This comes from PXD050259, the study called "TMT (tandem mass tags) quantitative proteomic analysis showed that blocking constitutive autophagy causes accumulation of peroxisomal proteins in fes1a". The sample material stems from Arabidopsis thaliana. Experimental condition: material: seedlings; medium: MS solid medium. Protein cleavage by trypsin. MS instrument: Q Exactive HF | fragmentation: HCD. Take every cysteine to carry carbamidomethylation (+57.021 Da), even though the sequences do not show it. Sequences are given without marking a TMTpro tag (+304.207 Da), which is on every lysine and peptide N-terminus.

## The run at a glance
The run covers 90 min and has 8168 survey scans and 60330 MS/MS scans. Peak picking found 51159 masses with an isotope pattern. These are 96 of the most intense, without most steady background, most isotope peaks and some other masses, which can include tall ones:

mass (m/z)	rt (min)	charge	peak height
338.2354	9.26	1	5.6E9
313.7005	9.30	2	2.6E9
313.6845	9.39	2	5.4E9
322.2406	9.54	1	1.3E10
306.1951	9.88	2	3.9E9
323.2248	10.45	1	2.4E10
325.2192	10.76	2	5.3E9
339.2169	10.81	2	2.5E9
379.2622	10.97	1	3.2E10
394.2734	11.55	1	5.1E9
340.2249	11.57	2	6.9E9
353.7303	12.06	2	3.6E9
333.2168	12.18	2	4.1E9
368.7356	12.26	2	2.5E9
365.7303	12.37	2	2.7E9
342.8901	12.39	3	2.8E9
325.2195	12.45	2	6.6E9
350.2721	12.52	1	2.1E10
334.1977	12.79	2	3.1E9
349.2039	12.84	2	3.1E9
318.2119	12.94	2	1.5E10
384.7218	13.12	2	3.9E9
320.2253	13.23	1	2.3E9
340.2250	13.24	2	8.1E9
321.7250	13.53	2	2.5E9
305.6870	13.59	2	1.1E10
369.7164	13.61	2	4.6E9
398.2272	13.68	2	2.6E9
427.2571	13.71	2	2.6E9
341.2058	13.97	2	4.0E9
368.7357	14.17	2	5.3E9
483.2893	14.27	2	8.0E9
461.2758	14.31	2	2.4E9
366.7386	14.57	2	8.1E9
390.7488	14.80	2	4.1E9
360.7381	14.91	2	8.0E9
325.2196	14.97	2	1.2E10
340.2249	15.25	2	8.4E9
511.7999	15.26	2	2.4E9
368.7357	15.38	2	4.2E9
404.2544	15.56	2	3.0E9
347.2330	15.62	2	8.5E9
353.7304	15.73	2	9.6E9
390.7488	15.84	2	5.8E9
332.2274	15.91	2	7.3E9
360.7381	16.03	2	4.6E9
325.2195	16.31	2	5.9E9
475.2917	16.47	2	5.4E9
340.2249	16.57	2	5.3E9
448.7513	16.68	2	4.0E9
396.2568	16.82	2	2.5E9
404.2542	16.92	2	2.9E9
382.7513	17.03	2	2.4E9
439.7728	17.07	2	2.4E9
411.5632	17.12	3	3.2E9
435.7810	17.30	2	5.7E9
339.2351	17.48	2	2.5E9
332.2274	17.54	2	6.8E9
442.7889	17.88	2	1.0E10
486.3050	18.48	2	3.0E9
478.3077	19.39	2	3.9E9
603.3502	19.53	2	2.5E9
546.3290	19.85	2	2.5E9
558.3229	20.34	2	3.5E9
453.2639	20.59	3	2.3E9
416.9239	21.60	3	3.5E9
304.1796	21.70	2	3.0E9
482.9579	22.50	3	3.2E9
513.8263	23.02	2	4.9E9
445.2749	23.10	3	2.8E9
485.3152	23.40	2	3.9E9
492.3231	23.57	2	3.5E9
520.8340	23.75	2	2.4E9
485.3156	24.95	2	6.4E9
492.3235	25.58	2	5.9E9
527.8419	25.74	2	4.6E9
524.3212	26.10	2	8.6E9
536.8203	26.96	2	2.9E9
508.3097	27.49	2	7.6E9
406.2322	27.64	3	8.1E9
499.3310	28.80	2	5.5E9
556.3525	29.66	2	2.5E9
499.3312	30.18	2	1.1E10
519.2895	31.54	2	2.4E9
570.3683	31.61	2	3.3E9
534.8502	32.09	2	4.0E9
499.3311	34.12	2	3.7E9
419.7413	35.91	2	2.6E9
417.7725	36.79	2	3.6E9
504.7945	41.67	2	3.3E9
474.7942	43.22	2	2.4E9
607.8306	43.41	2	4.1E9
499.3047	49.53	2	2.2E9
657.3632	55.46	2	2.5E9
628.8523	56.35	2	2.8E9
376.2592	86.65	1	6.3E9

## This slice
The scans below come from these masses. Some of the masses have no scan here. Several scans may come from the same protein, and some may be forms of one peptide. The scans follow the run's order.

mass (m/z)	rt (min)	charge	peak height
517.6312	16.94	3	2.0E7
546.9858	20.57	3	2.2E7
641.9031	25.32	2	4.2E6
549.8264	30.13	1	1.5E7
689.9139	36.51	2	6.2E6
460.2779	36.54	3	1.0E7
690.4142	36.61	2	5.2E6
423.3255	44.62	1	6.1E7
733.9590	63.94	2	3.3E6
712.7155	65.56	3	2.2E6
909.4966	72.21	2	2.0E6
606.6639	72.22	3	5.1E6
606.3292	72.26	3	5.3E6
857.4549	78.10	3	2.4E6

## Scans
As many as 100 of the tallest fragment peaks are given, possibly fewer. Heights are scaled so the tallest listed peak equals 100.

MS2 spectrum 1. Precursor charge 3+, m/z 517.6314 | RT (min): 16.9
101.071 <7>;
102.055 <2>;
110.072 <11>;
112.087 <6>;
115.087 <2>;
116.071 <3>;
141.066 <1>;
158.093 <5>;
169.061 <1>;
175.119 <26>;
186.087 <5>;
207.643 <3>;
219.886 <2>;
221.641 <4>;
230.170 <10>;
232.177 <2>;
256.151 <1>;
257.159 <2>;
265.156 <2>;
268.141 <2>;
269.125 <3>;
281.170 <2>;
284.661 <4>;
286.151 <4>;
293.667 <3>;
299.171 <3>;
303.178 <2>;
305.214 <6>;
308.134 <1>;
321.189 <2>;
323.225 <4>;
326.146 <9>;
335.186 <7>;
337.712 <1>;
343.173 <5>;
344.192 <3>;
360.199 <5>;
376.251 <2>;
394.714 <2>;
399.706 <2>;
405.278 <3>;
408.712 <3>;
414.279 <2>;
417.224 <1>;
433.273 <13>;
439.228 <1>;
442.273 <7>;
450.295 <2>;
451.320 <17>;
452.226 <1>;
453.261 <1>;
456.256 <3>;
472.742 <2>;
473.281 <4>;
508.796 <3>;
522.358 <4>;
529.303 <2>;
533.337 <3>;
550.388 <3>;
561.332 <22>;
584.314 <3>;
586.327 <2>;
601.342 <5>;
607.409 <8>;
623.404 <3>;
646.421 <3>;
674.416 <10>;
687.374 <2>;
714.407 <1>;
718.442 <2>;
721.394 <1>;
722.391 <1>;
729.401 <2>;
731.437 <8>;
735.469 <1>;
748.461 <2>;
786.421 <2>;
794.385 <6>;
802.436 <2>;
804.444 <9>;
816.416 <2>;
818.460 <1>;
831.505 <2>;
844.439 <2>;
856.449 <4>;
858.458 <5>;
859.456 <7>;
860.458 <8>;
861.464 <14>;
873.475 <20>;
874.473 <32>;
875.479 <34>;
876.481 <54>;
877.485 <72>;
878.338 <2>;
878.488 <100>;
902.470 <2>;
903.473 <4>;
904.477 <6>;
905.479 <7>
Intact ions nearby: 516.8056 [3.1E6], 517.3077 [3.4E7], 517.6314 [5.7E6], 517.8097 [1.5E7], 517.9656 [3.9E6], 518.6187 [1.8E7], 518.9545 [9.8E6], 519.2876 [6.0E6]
Interpretation: HSGTEQGVK
Conf.: fairly high
From: hypothetical protein (AT9943_LOCUS8478, A0A7G2ED76)
Fragment assignments: {"Q immonium": 101.071, "E immonium": 102.055, "H immonium": 110.072, "b1²⁺": 221.641, "b2-H2O²⁺": 256.151, "b2²⁺": 265.156, "b3-H2O²⁺": 284.661, "b3²⁺": 293.667, "intact tag": 305.214, "b4-H2O²⁺": 335.186, "b4²⁺": 344.192, "b5-H2O²⁺": 399.706, "b5²⁺": 408.712, "a1": 414.279, "b1": 442.273, "y1": 451.320, "b6²⁺": 472.742, "b2": 529.303, "y2": 550.388, "b3": 586.327, "y3": 607.409, "b4": 687.374, "y4-NH3": 718.442, "y4": 735.469, "b5": 816.416}

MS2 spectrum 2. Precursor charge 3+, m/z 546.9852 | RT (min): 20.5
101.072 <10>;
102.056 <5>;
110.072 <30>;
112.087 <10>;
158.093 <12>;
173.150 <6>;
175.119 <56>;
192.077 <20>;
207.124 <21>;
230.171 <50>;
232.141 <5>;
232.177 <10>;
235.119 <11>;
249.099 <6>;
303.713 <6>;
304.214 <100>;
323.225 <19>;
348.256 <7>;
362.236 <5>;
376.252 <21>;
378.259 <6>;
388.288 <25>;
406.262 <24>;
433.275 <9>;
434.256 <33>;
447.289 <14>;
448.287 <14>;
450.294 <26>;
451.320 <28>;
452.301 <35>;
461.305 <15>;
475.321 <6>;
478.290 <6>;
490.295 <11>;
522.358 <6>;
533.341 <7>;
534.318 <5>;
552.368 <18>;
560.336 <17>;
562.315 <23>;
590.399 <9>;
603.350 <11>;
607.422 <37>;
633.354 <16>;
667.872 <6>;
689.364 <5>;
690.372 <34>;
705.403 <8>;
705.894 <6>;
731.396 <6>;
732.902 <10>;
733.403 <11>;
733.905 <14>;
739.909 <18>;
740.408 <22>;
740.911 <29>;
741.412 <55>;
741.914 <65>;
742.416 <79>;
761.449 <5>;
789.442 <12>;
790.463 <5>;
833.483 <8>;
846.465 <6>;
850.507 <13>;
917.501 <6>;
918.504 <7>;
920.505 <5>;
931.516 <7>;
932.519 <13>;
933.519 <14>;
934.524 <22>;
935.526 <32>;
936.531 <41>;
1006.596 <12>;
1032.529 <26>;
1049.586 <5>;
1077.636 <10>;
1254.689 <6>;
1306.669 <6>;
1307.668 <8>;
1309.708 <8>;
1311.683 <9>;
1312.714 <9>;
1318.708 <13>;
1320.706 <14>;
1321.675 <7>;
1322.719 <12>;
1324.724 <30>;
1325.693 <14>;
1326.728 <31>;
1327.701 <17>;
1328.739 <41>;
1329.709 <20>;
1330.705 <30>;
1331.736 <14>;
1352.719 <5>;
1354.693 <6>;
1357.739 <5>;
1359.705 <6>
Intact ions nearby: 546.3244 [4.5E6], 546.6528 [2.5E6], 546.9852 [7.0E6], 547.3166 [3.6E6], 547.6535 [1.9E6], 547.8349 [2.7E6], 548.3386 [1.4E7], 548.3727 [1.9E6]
Interpretation: EQAGVGADKR
Conf.: high
From: Tetrapyrrole-binding protein, chloroplastic (GUN4, Q9LX31)
Fragment assignments: {"Q immonium": 101.072, "E immonium": 102.056, "R-NH3 immonium": 112.087, "y1-NH3": 158.093, "y1": 175.119, "y2²⁺": 304.214, "a1": 406.262, "b1": 434.256, "a2": 534.318, "b2": 562.315, "y2-NH3": 590.399, "y9²⁺": 603.350, "y2": 607.422, "b3": 633.354, "b4": 690.372, "a5": 761.449, "b5": 789.442, "y5-NH3": 833.483, "b6": 846.465, "y5": 850.507, "b7": 917.501, "b7 iso1": 918.504, "y7": 1006.596, "b8": 1032.529, "y8": 1077.636}

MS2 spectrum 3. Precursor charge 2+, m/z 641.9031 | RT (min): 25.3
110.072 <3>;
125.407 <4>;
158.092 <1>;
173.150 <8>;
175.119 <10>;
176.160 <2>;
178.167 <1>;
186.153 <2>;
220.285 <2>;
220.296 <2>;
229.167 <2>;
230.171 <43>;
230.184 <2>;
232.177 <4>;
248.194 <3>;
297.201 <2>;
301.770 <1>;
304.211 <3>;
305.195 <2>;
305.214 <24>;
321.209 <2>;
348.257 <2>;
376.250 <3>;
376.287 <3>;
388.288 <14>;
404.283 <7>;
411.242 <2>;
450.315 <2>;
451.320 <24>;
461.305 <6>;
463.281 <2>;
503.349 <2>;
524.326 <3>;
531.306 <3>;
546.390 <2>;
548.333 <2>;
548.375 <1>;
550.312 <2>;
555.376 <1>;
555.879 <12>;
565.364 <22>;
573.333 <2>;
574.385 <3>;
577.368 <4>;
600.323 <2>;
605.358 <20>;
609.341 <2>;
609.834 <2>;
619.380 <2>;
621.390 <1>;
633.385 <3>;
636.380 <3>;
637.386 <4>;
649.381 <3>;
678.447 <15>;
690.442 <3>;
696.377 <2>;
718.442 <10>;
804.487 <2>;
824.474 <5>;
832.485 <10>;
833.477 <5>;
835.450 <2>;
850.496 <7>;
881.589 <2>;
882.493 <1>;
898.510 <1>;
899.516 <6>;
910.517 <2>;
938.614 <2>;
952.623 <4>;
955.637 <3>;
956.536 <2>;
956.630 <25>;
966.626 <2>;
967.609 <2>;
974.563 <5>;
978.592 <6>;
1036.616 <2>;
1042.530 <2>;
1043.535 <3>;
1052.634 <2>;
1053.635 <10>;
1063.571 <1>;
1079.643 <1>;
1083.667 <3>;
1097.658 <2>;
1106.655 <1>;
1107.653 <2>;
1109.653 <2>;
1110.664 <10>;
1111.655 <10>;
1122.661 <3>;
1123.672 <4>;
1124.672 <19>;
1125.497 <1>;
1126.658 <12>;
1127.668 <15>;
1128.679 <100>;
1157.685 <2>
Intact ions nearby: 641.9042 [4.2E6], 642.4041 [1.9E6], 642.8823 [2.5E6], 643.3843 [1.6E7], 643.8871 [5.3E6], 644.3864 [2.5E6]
Interpretation: ATAGLNK
Conf.: fairly high
From: Auxin efflux carrier component 4 (PIN4, Q8RWZ6)
Fragment assignments: {"intact tag": 305.214, "a1": 348.257, "b1": 376.250, "y1": 451.320, "b3": 548.333, "y2": 565.364, "b4": 605.358, "precursor-NH3²⁺": 633.385, "y3": 678.447, "b5": 718.442, "a6": 804.487, "b6": 832.485}

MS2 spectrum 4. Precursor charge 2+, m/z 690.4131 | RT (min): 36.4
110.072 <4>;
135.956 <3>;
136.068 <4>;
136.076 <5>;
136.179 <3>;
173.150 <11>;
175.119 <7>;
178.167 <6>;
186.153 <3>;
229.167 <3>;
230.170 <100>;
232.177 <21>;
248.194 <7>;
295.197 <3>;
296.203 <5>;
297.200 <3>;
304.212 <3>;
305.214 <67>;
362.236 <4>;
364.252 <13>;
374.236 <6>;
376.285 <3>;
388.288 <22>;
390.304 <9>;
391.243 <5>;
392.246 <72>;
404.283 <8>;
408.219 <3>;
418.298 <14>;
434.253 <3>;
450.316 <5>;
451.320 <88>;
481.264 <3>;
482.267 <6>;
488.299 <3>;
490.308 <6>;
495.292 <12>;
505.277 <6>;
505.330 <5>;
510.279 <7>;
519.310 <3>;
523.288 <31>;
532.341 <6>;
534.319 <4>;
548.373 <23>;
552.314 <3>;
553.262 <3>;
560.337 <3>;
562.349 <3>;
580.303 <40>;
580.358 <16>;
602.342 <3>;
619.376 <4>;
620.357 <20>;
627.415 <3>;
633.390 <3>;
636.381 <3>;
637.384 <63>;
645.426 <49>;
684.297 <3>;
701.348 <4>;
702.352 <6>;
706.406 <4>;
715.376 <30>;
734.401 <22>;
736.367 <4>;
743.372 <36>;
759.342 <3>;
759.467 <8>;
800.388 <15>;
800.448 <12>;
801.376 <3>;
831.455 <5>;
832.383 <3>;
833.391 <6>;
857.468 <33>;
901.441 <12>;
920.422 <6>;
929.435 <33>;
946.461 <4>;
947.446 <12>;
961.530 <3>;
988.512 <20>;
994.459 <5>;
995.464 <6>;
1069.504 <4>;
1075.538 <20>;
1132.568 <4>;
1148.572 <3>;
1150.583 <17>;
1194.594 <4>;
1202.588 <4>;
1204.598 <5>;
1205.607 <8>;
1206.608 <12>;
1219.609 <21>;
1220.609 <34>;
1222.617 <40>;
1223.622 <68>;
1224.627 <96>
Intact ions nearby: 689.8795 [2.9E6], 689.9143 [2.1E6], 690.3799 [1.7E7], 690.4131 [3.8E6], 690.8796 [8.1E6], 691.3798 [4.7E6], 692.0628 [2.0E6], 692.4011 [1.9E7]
Interpretation: LSDNPPK selected as M+1
Conf.: high
From: UDP-glycosyltransferase 74C1 (UGT74C1, Q9SKC1)
Fragment assignments: {"intact tag": 305.214, "a1": 390.304, "b1": 418.298, "y1": 451.320, "y6²⁺": 481.264, "b2": 505.330, "y2": 548.373, "b3-H2O": 602.342, "b3": 620.357, "y3-H2O": 627.415, "y3": 645.426, "a4": 706.406, "b4": 734.401, "y4": 759.467, "b5": 831.455, "y5-NH3": 857.468, "y6": 961.530}

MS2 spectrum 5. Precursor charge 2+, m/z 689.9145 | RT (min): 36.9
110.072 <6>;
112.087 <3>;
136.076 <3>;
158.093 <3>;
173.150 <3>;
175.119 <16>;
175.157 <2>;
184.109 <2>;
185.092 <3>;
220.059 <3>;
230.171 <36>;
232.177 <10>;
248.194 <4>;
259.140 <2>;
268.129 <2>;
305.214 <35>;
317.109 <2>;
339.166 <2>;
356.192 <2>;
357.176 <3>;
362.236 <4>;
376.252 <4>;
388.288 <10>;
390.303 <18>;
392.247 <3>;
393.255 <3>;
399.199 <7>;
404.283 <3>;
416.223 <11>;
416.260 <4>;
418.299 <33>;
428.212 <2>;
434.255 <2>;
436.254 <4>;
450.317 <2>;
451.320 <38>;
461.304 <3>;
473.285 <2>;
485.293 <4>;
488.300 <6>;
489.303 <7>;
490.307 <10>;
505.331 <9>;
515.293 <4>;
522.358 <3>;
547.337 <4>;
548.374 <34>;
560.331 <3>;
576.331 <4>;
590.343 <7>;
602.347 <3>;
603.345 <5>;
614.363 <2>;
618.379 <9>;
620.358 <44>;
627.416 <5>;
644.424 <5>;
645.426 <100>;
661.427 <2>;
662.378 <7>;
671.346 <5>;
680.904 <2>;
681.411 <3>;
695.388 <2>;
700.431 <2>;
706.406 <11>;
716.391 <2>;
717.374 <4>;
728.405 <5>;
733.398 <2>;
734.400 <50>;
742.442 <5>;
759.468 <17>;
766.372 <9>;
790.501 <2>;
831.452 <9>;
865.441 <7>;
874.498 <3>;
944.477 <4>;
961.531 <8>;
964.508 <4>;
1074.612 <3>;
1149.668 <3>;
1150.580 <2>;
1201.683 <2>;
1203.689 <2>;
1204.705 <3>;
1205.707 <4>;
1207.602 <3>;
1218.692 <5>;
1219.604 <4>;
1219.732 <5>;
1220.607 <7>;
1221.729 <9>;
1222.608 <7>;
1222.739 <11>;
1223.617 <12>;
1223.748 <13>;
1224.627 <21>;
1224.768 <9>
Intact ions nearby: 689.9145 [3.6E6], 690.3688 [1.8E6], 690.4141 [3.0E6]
Interpretation: LSDNPPK
Conf.: high
From: UDP-glycosyltransferase 74C1 (UGT74C1, Q9SKC1)
Fragment assignments: {"intact tag": 305.214, "int(SDN)": 317.109, "a1": 390.303, "b1": 418.299, "y1": 451.320, "b2": 505.331, "y2": 548.374, "b3-H2O": 602.347, "b3": 620.358, "y3-H2O": 627.416, "y3": 645.426, "precursor-H2O²⁺": 680.904, "precursor-H2O²⁺ iso1": 681.411, "a4": 706.406, "b4-H2O": 716.391, "b4-NH3": 717.374, "b4": 734.400, "y4-NH3": 742.442, "y4": 759.468, "b5": 831.452, "y5": 874.498, "y6": 961.531}

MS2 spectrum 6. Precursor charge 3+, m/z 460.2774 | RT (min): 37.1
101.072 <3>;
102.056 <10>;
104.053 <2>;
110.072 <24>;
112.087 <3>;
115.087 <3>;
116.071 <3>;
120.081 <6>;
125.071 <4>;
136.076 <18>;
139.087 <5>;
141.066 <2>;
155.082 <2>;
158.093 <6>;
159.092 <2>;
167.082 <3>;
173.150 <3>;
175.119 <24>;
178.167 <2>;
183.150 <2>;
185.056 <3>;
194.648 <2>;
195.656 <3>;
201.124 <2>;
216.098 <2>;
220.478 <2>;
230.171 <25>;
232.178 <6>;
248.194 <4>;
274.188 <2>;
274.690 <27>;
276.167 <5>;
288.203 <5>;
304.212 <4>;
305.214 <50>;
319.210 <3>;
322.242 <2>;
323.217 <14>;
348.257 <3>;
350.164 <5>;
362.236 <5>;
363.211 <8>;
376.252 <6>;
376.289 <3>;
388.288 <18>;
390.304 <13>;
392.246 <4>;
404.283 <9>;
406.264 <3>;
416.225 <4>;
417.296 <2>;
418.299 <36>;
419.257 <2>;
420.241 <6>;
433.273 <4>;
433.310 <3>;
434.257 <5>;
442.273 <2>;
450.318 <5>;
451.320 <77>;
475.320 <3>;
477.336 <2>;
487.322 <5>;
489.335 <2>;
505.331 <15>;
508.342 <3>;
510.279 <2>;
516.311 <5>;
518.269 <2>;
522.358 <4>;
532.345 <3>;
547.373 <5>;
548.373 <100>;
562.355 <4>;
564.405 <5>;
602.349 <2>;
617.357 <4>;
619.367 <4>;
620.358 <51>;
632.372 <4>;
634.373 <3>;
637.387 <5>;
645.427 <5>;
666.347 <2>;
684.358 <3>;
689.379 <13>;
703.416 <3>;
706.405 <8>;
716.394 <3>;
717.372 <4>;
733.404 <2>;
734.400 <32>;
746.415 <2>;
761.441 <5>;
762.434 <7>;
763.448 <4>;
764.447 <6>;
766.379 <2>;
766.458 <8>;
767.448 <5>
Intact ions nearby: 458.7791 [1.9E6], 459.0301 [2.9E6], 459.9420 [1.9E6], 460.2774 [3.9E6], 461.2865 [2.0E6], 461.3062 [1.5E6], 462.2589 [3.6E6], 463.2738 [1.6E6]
Same neutral mass as scan 5, at another charge and at about the same time. Shared peaks include scan 5's b1, b2, b3, b4, y1, y2 and y3.
Interpretation: LSDNPPK
Conf.: high
From: UDP-glycosyltransferase 74C1 (UGT74C1, Q9SKC1)
Fragment assignments: {"y2²⁺": 274.690, "intact tag": 305.214, "y3²⁺": 323.217, "a1": 390.304, "b1": 418.299, "y1-H2O": 433.310, "y1": 451.320, "a2": 477.336, "b2-H2O": 487.322, "b2": 505.331, "y2": 548.373, "b3-H2O": 602.349, "b3": 620.358, "y3": 645.427, "a4": 706.405, "b4-H2O": 716.394, "b4-NH3": 717.372, "b4": 734.400}

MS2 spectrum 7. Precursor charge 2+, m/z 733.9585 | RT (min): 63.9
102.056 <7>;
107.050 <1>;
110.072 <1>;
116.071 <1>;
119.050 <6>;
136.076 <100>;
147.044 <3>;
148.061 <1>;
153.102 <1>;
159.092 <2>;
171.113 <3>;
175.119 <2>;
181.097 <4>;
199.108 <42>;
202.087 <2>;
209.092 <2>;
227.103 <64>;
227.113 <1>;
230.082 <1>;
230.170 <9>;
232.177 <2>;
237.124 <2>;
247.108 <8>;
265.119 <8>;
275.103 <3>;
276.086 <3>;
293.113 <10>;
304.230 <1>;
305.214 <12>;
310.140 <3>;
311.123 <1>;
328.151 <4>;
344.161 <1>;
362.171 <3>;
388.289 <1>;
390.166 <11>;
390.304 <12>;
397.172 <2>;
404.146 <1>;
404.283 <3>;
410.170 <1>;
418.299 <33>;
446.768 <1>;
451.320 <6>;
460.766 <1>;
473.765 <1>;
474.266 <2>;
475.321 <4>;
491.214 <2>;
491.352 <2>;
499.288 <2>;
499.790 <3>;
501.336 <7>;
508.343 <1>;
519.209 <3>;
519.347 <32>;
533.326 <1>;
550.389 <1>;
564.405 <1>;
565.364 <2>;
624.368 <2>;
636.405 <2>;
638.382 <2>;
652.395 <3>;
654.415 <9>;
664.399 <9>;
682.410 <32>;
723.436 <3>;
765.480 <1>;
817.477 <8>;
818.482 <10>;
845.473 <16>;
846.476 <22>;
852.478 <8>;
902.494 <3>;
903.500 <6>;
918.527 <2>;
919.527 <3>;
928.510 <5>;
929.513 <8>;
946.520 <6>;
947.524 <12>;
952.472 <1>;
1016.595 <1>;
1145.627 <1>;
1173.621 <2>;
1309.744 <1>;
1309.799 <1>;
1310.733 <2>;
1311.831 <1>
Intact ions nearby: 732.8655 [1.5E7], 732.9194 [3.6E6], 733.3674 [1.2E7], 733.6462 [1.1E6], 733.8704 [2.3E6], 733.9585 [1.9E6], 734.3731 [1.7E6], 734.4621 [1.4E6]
Interpretation: LLEQDLK
Conf.: low
From: hypothetical protein (AT9943_LOCUS15017, A0A7G2EVP2), if the peptide is right
Fragment assignments: {"E immonium": 102.056, "intact tag": 305.214, "a1": 390.304, "b1": 418.299, "y1": 451.320, "y2": 564.405, "y5-H2O": 918.527, "b6": 1016.595}

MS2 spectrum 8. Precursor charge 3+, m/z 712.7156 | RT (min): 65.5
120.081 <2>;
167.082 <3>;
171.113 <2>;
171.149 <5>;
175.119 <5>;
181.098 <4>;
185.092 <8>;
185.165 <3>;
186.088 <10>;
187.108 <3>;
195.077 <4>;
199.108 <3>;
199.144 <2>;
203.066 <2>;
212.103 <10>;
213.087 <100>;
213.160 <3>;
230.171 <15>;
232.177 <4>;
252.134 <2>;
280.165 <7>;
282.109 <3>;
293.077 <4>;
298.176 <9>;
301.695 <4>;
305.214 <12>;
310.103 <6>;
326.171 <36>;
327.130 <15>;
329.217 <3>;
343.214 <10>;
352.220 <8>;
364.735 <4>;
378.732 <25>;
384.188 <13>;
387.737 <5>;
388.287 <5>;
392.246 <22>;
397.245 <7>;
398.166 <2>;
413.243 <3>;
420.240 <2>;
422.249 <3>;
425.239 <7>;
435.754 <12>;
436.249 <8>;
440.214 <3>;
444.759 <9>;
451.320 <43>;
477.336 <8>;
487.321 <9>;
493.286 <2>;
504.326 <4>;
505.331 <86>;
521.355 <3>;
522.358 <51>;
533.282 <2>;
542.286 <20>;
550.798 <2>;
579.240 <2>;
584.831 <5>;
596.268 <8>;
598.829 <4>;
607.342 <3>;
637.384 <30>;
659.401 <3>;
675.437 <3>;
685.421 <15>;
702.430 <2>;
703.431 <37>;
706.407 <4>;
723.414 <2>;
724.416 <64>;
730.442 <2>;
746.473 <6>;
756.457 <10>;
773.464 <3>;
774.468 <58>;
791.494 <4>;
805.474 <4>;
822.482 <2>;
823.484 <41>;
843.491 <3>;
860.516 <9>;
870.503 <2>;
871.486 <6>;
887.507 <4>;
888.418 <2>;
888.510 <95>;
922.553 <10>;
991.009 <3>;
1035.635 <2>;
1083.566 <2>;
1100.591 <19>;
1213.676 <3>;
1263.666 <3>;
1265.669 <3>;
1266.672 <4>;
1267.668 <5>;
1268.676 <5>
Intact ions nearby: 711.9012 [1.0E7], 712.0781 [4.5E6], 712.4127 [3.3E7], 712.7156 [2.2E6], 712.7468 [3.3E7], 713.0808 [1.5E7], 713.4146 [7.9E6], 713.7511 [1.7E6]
Interpretation: no reliable match

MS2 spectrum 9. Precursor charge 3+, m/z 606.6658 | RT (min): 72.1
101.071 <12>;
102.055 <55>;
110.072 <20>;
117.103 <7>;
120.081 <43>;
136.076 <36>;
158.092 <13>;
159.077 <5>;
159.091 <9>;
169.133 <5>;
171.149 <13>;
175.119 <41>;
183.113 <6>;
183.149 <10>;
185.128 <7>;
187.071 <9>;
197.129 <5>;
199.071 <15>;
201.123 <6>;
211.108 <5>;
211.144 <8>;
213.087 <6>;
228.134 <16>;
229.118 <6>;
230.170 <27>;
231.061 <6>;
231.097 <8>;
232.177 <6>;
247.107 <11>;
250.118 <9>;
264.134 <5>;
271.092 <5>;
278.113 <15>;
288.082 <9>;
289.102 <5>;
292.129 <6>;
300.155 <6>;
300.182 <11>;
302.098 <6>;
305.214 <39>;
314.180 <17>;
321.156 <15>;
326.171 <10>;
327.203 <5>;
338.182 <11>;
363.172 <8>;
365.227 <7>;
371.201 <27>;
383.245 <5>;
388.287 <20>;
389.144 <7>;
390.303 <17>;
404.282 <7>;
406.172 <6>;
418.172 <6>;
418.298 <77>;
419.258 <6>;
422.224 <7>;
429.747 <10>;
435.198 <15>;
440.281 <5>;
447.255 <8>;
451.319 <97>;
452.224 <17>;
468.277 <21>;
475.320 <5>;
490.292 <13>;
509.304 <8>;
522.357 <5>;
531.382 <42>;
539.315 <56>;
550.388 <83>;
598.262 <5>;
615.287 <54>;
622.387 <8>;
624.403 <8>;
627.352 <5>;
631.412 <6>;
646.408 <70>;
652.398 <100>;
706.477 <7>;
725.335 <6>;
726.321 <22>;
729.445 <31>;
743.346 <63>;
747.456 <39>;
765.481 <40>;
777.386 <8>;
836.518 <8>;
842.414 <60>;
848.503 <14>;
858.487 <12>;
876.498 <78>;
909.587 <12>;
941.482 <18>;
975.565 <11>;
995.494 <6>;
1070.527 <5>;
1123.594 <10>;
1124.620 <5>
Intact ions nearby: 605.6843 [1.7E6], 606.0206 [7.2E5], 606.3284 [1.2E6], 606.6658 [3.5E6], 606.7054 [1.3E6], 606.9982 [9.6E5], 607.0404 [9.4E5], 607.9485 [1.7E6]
Interpretation: LLDTEVVQYNYR selected as M+1
Conf.: high
From: Tetrapyrrole-binding protein, chloroplastic (GUN4, Q9LX31)
Fragment assignments: {"Q immonium": 101.071, "E immonium": 102.055, "Y immonium": 136.076, "y1-NH3": 158.092, "y1": 175.119, "intact tag": 305.214, "y2-NH3": 321.156, "int(VVQ)": 327.203, "y2": 338.182, "a1": 390.303, "int(QYN)": 406.172, "b1": 418.298, "y3-NH3": 435.198, "y3": 452.224, "b2": 531.382, "y4-NH3": 598.262, "y4": 615.287, "b3": 646.408, "y5-NH3": 726.321, "b4-H2O": 729.445, "y5": 743.346, "b4": 747.456, "y6": 842.414, "a5": 848.503, "b5-H2O": 858.487, "b5": 876.498, "y7": 941.482, "b6": 975.565, "y8": 1070.527}

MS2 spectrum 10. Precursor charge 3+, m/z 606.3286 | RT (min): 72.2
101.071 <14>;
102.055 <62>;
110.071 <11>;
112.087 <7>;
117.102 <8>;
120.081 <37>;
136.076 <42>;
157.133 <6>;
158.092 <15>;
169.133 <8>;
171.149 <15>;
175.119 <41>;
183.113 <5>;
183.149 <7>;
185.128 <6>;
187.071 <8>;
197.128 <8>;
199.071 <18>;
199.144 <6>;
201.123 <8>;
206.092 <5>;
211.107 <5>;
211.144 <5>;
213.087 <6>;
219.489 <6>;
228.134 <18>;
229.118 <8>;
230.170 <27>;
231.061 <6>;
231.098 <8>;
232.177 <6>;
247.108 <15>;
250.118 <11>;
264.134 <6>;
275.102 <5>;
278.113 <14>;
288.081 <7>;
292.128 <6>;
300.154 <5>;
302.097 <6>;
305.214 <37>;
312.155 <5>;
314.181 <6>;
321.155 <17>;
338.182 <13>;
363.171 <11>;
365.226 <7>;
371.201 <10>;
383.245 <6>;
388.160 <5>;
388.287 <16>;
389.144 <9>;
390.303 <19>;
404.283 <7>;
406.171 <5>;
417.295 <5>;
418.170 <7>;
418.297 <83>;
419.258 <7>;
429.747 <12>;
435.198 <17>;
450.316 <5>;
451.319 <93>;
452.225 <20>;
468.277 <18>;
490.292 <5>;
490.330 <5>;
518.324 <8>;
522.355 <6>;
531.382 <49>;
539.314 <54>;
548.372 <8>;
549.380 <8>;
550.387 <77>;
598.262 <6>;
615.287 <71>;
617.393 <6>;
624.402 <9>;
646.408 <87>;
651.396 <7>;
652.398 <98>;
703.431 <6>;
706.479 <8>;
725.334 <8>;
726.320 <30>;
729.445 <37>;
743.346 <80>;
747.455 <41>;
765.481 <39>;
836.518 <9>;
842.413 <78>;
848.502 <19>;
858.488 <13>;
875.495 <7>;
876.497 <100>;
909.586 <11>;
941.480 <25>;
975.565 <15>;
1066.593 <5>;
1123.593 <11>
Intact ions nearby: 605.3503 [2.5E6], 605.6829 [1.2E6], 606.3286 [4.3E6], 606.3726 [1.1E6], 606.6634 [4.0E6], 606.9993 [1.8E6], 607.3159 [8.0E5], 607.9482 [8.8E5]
Interpretation: LLDTEVVQYNYR
Conf.: high
From: Tetrapyrrole-binding protein, chloroplastic (GUN4, Q9LX31)
Fragment assignments: {"Q immonium": 101.071, "E immonium": 102.055, "R-NH3 immonium": 112.087, "Y immonium": 136.076, "y1-NH3": 158.092, "int(VV-CO)": 171.149, "y1": 175.119, "int(VV)": 199.144, "int(LD-CO)": 201.123, "int(TE-H2O)": 213.087, "int(VQ)": 228.134, "int(LD)": 229.118, "int(TE)": 231.098, "int(YN-CO)": 250.118, "int(QY-CO)": 264.134, "int(YN)": 278.113, "int(QY)": 292.128, "intact tag": 305.214, "y2-NH3": 321.155, "y2": 338.182, "a1": 390.303, "int(QYN)": 406.171, "b1": 418.297, "y3-NH3": 435.198, "y3": 452.225, "b2": 531.382, "y4-NH3": 598.262, "y4": 615.287, "b3": 646.408, "y5-NH3": 726.320, "b4-H2O": 729.445, "y5": 743.346, "b4": 747.455, "y6": 842.413, "a5": 848.502, "b5-H2O": 858.488, "b5": 876.497, "y7": 941.480, "b6": 975.565}

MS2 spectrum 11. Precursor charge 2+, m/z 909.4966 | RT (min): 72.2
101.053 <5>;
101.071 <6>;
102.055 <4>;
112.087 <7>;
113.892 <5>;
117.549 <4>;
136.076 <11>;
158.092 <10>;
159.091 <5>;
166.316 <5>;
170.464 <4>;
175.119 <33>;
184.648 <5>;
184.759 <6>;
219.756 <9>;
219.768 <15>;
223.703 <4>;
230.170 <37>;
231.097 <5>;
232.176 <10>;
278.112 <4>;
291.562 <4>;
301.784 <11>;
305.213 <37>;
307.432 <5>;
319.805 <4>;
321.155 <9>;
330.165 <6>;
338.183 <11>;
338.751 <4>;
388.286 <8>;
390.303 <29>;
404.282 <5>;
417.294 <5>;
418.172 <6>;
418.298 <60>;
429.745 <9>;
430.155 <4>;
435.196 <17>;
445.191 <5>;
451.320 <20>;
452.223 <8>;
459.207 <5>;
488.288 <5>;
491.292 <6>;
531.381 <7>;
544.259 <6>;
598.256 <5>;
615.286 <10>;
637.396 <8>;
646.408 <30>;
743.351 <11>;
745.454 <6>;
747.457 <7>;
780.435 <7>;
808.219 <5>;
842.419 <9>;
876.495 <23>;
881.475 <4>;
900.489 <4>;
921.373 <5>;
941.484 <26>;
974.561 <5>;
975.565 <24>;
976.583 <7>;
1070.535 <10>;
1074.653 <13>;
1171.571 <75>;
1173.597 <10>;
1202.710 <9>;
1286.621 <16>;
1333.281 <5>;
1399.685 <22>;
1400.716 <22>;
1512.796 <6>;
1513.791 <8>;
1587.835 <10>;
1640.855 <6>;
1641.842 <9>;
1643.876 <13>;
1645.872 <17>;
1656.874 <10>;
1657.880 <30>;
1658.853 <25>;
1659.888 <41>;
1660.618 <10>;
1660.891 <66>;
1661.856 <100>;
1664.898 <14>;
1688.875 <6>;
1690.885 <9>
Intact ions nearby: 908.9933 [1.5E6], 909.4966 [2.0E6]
Interpretation: LLDTEVVQYNYR selected as M+1
Conf.: high
From: Tetrapyrrole-binding protein, chloroplastic (GUN4, Q9LX31)
Fragment assignments: {"Q immonium": 101.071, "E immonium": 102.055, "R-NH3 immonium": 112.087, "Y immonium": 136.076, "y1-NH3": 158.092, "y1": 175.119, "intact tag": 305.213, "y2-NH3": 321.155, "int(LDT)": 330.165, "y2": 338.183, "a1": 390.303, "b1": 418.298, "y3-NH3": 435.196, "int(DTEV)": 445.191, "y3": 452.223, "int(LDTE)": 459.207, "b2": 531.381, "y4-NH3": 598.256, "y4": 615.286, "b3": 646.408, "y5": 743.351, "b4": 747.457, "y6": 842.419, "b5": 876.495, "precursor-NH3²⁺": 900.489, "y7": 941.484, "b6": 975.565, "y8": 1070.535, "b7": 1074.653, "y9": 1171.571, "b8": 1202.710, "y10": 1286.621, "y11": 1399.685}

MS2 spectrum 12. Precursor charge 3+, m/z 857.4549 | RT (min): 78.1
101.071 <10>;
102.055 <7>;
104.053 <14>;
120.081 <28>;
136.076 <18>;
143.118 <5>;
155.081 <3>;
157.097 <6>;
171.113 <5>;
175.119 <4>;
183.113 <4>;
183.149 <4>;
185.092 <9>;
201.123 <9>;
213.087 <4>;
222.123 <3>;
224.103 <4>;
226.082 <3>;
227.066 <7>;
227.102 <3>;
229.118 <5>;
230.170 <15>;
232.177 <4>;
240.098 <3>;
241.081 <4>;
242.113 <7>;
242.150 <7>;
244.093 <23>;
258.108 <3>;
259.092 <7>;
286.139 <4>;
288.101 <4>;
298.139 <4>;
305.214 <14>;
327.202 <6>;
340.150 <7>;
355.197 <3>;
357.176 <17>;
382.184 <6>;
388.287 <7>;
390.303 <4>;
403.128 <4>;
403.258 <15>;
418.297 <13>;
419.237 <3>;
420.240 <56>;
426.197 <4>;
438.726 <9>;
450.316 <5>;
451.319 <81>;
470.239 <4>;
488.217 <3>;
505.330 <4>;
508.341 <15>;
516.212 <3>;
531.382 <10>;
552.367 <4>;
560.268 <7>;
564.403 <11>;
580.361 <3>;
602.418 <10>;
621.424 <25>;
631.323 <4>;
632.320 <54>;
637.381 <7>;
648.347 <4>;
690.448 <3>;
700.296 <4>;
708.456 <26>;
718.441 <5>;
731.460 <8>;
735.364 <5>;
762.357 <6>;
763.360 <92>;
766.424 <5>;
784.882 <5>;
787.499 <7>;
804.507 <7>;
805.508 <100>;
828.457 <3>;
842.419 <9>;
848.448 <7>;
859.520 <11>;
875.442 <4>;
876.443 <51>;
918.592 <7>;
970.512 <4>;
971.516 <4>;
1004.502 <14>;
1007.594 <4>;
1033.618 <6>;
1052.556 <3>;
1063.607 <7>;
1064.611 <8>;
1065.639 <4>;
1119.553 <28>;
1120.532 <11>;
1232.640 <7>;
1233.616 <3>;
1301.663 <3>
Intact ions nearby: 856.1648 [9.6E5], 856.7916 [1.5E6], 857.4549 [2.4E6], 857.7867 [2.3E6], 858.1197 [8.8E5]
Interpretation: ILAEQFGIEEYGFEEGK selected as M+3
Conf.: high
From: 3-oxo-Delta(4,5)-steroid 5-beta-reductase (VEP1, Q9STX2)
Fragment assignments: {"Q immonium": 101.071, "E immonium": 102.055, "F immonium": 120.081, "Y immonium": 136.076, "intact tag": 305.214, "a1": 390.303, "b1": 418.297, "y1": 451.319, "y2": 508.341, "b2": 531.382, "b3": 602.418, "y3": 637.381, "b4": 731.460, "y4": 766.424, "b5": 859.520, "y6": 970.512, "y6 iso1": 971.516, "b7": 1063.607, "b7 iso1": 1064.611}

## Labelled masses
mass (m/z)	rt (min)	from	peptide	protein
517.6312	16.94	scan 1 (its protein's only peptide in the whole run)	HSGTEQGVK	hypothetical protein (A0A7G2ED76) (rests on one peptide)
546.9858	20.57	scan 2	EQAGVGADKR	GUN4
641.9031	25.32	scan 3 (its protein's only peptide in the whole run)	ATAGLNK	PIN4 (rests on one peptide)
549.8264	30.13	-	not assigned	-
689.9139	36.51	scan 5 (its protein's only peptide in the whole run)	LSDNPPK	UGT74C1 (rests on one peptide)
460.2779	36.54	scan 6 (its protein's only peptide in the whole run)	LSDNPPK	UGT74C1 (rests on one peptide)
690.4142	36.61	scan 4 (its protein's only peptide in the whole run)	LSDNPPK selected as M+1	UGT74C1 (rests on one peptide)
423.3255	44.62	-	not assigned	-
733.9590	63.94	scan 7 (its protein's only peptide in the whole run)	LLEQDLK (only a guess)	hypothetical protein (A0A7G2EVP2), if the peptide is right (rests on one peptide)
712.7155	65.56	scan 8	not assigned	-
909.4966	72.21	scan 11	LLDTEVVQYNYR selected as M+1	GUN4
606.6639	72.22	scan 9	LLDTEVVQYNYR selected as M+1	GUN4
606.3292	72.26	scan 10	LLDTEVVQYNYR	GUN4
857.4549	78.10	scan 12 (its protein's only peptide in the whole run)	ILAEQFGIEEYGFEEGK selected as M+3	VEP1 (rests on one peptide)

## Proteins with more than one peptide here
- Scans 2, 9, 10 and 11: 2 peptides of Tetrapyrrole-binding protein, chloroplastic (GUN4, Q9LX31). These scans cover residues 174-185 and 248-257 of its 265 residues.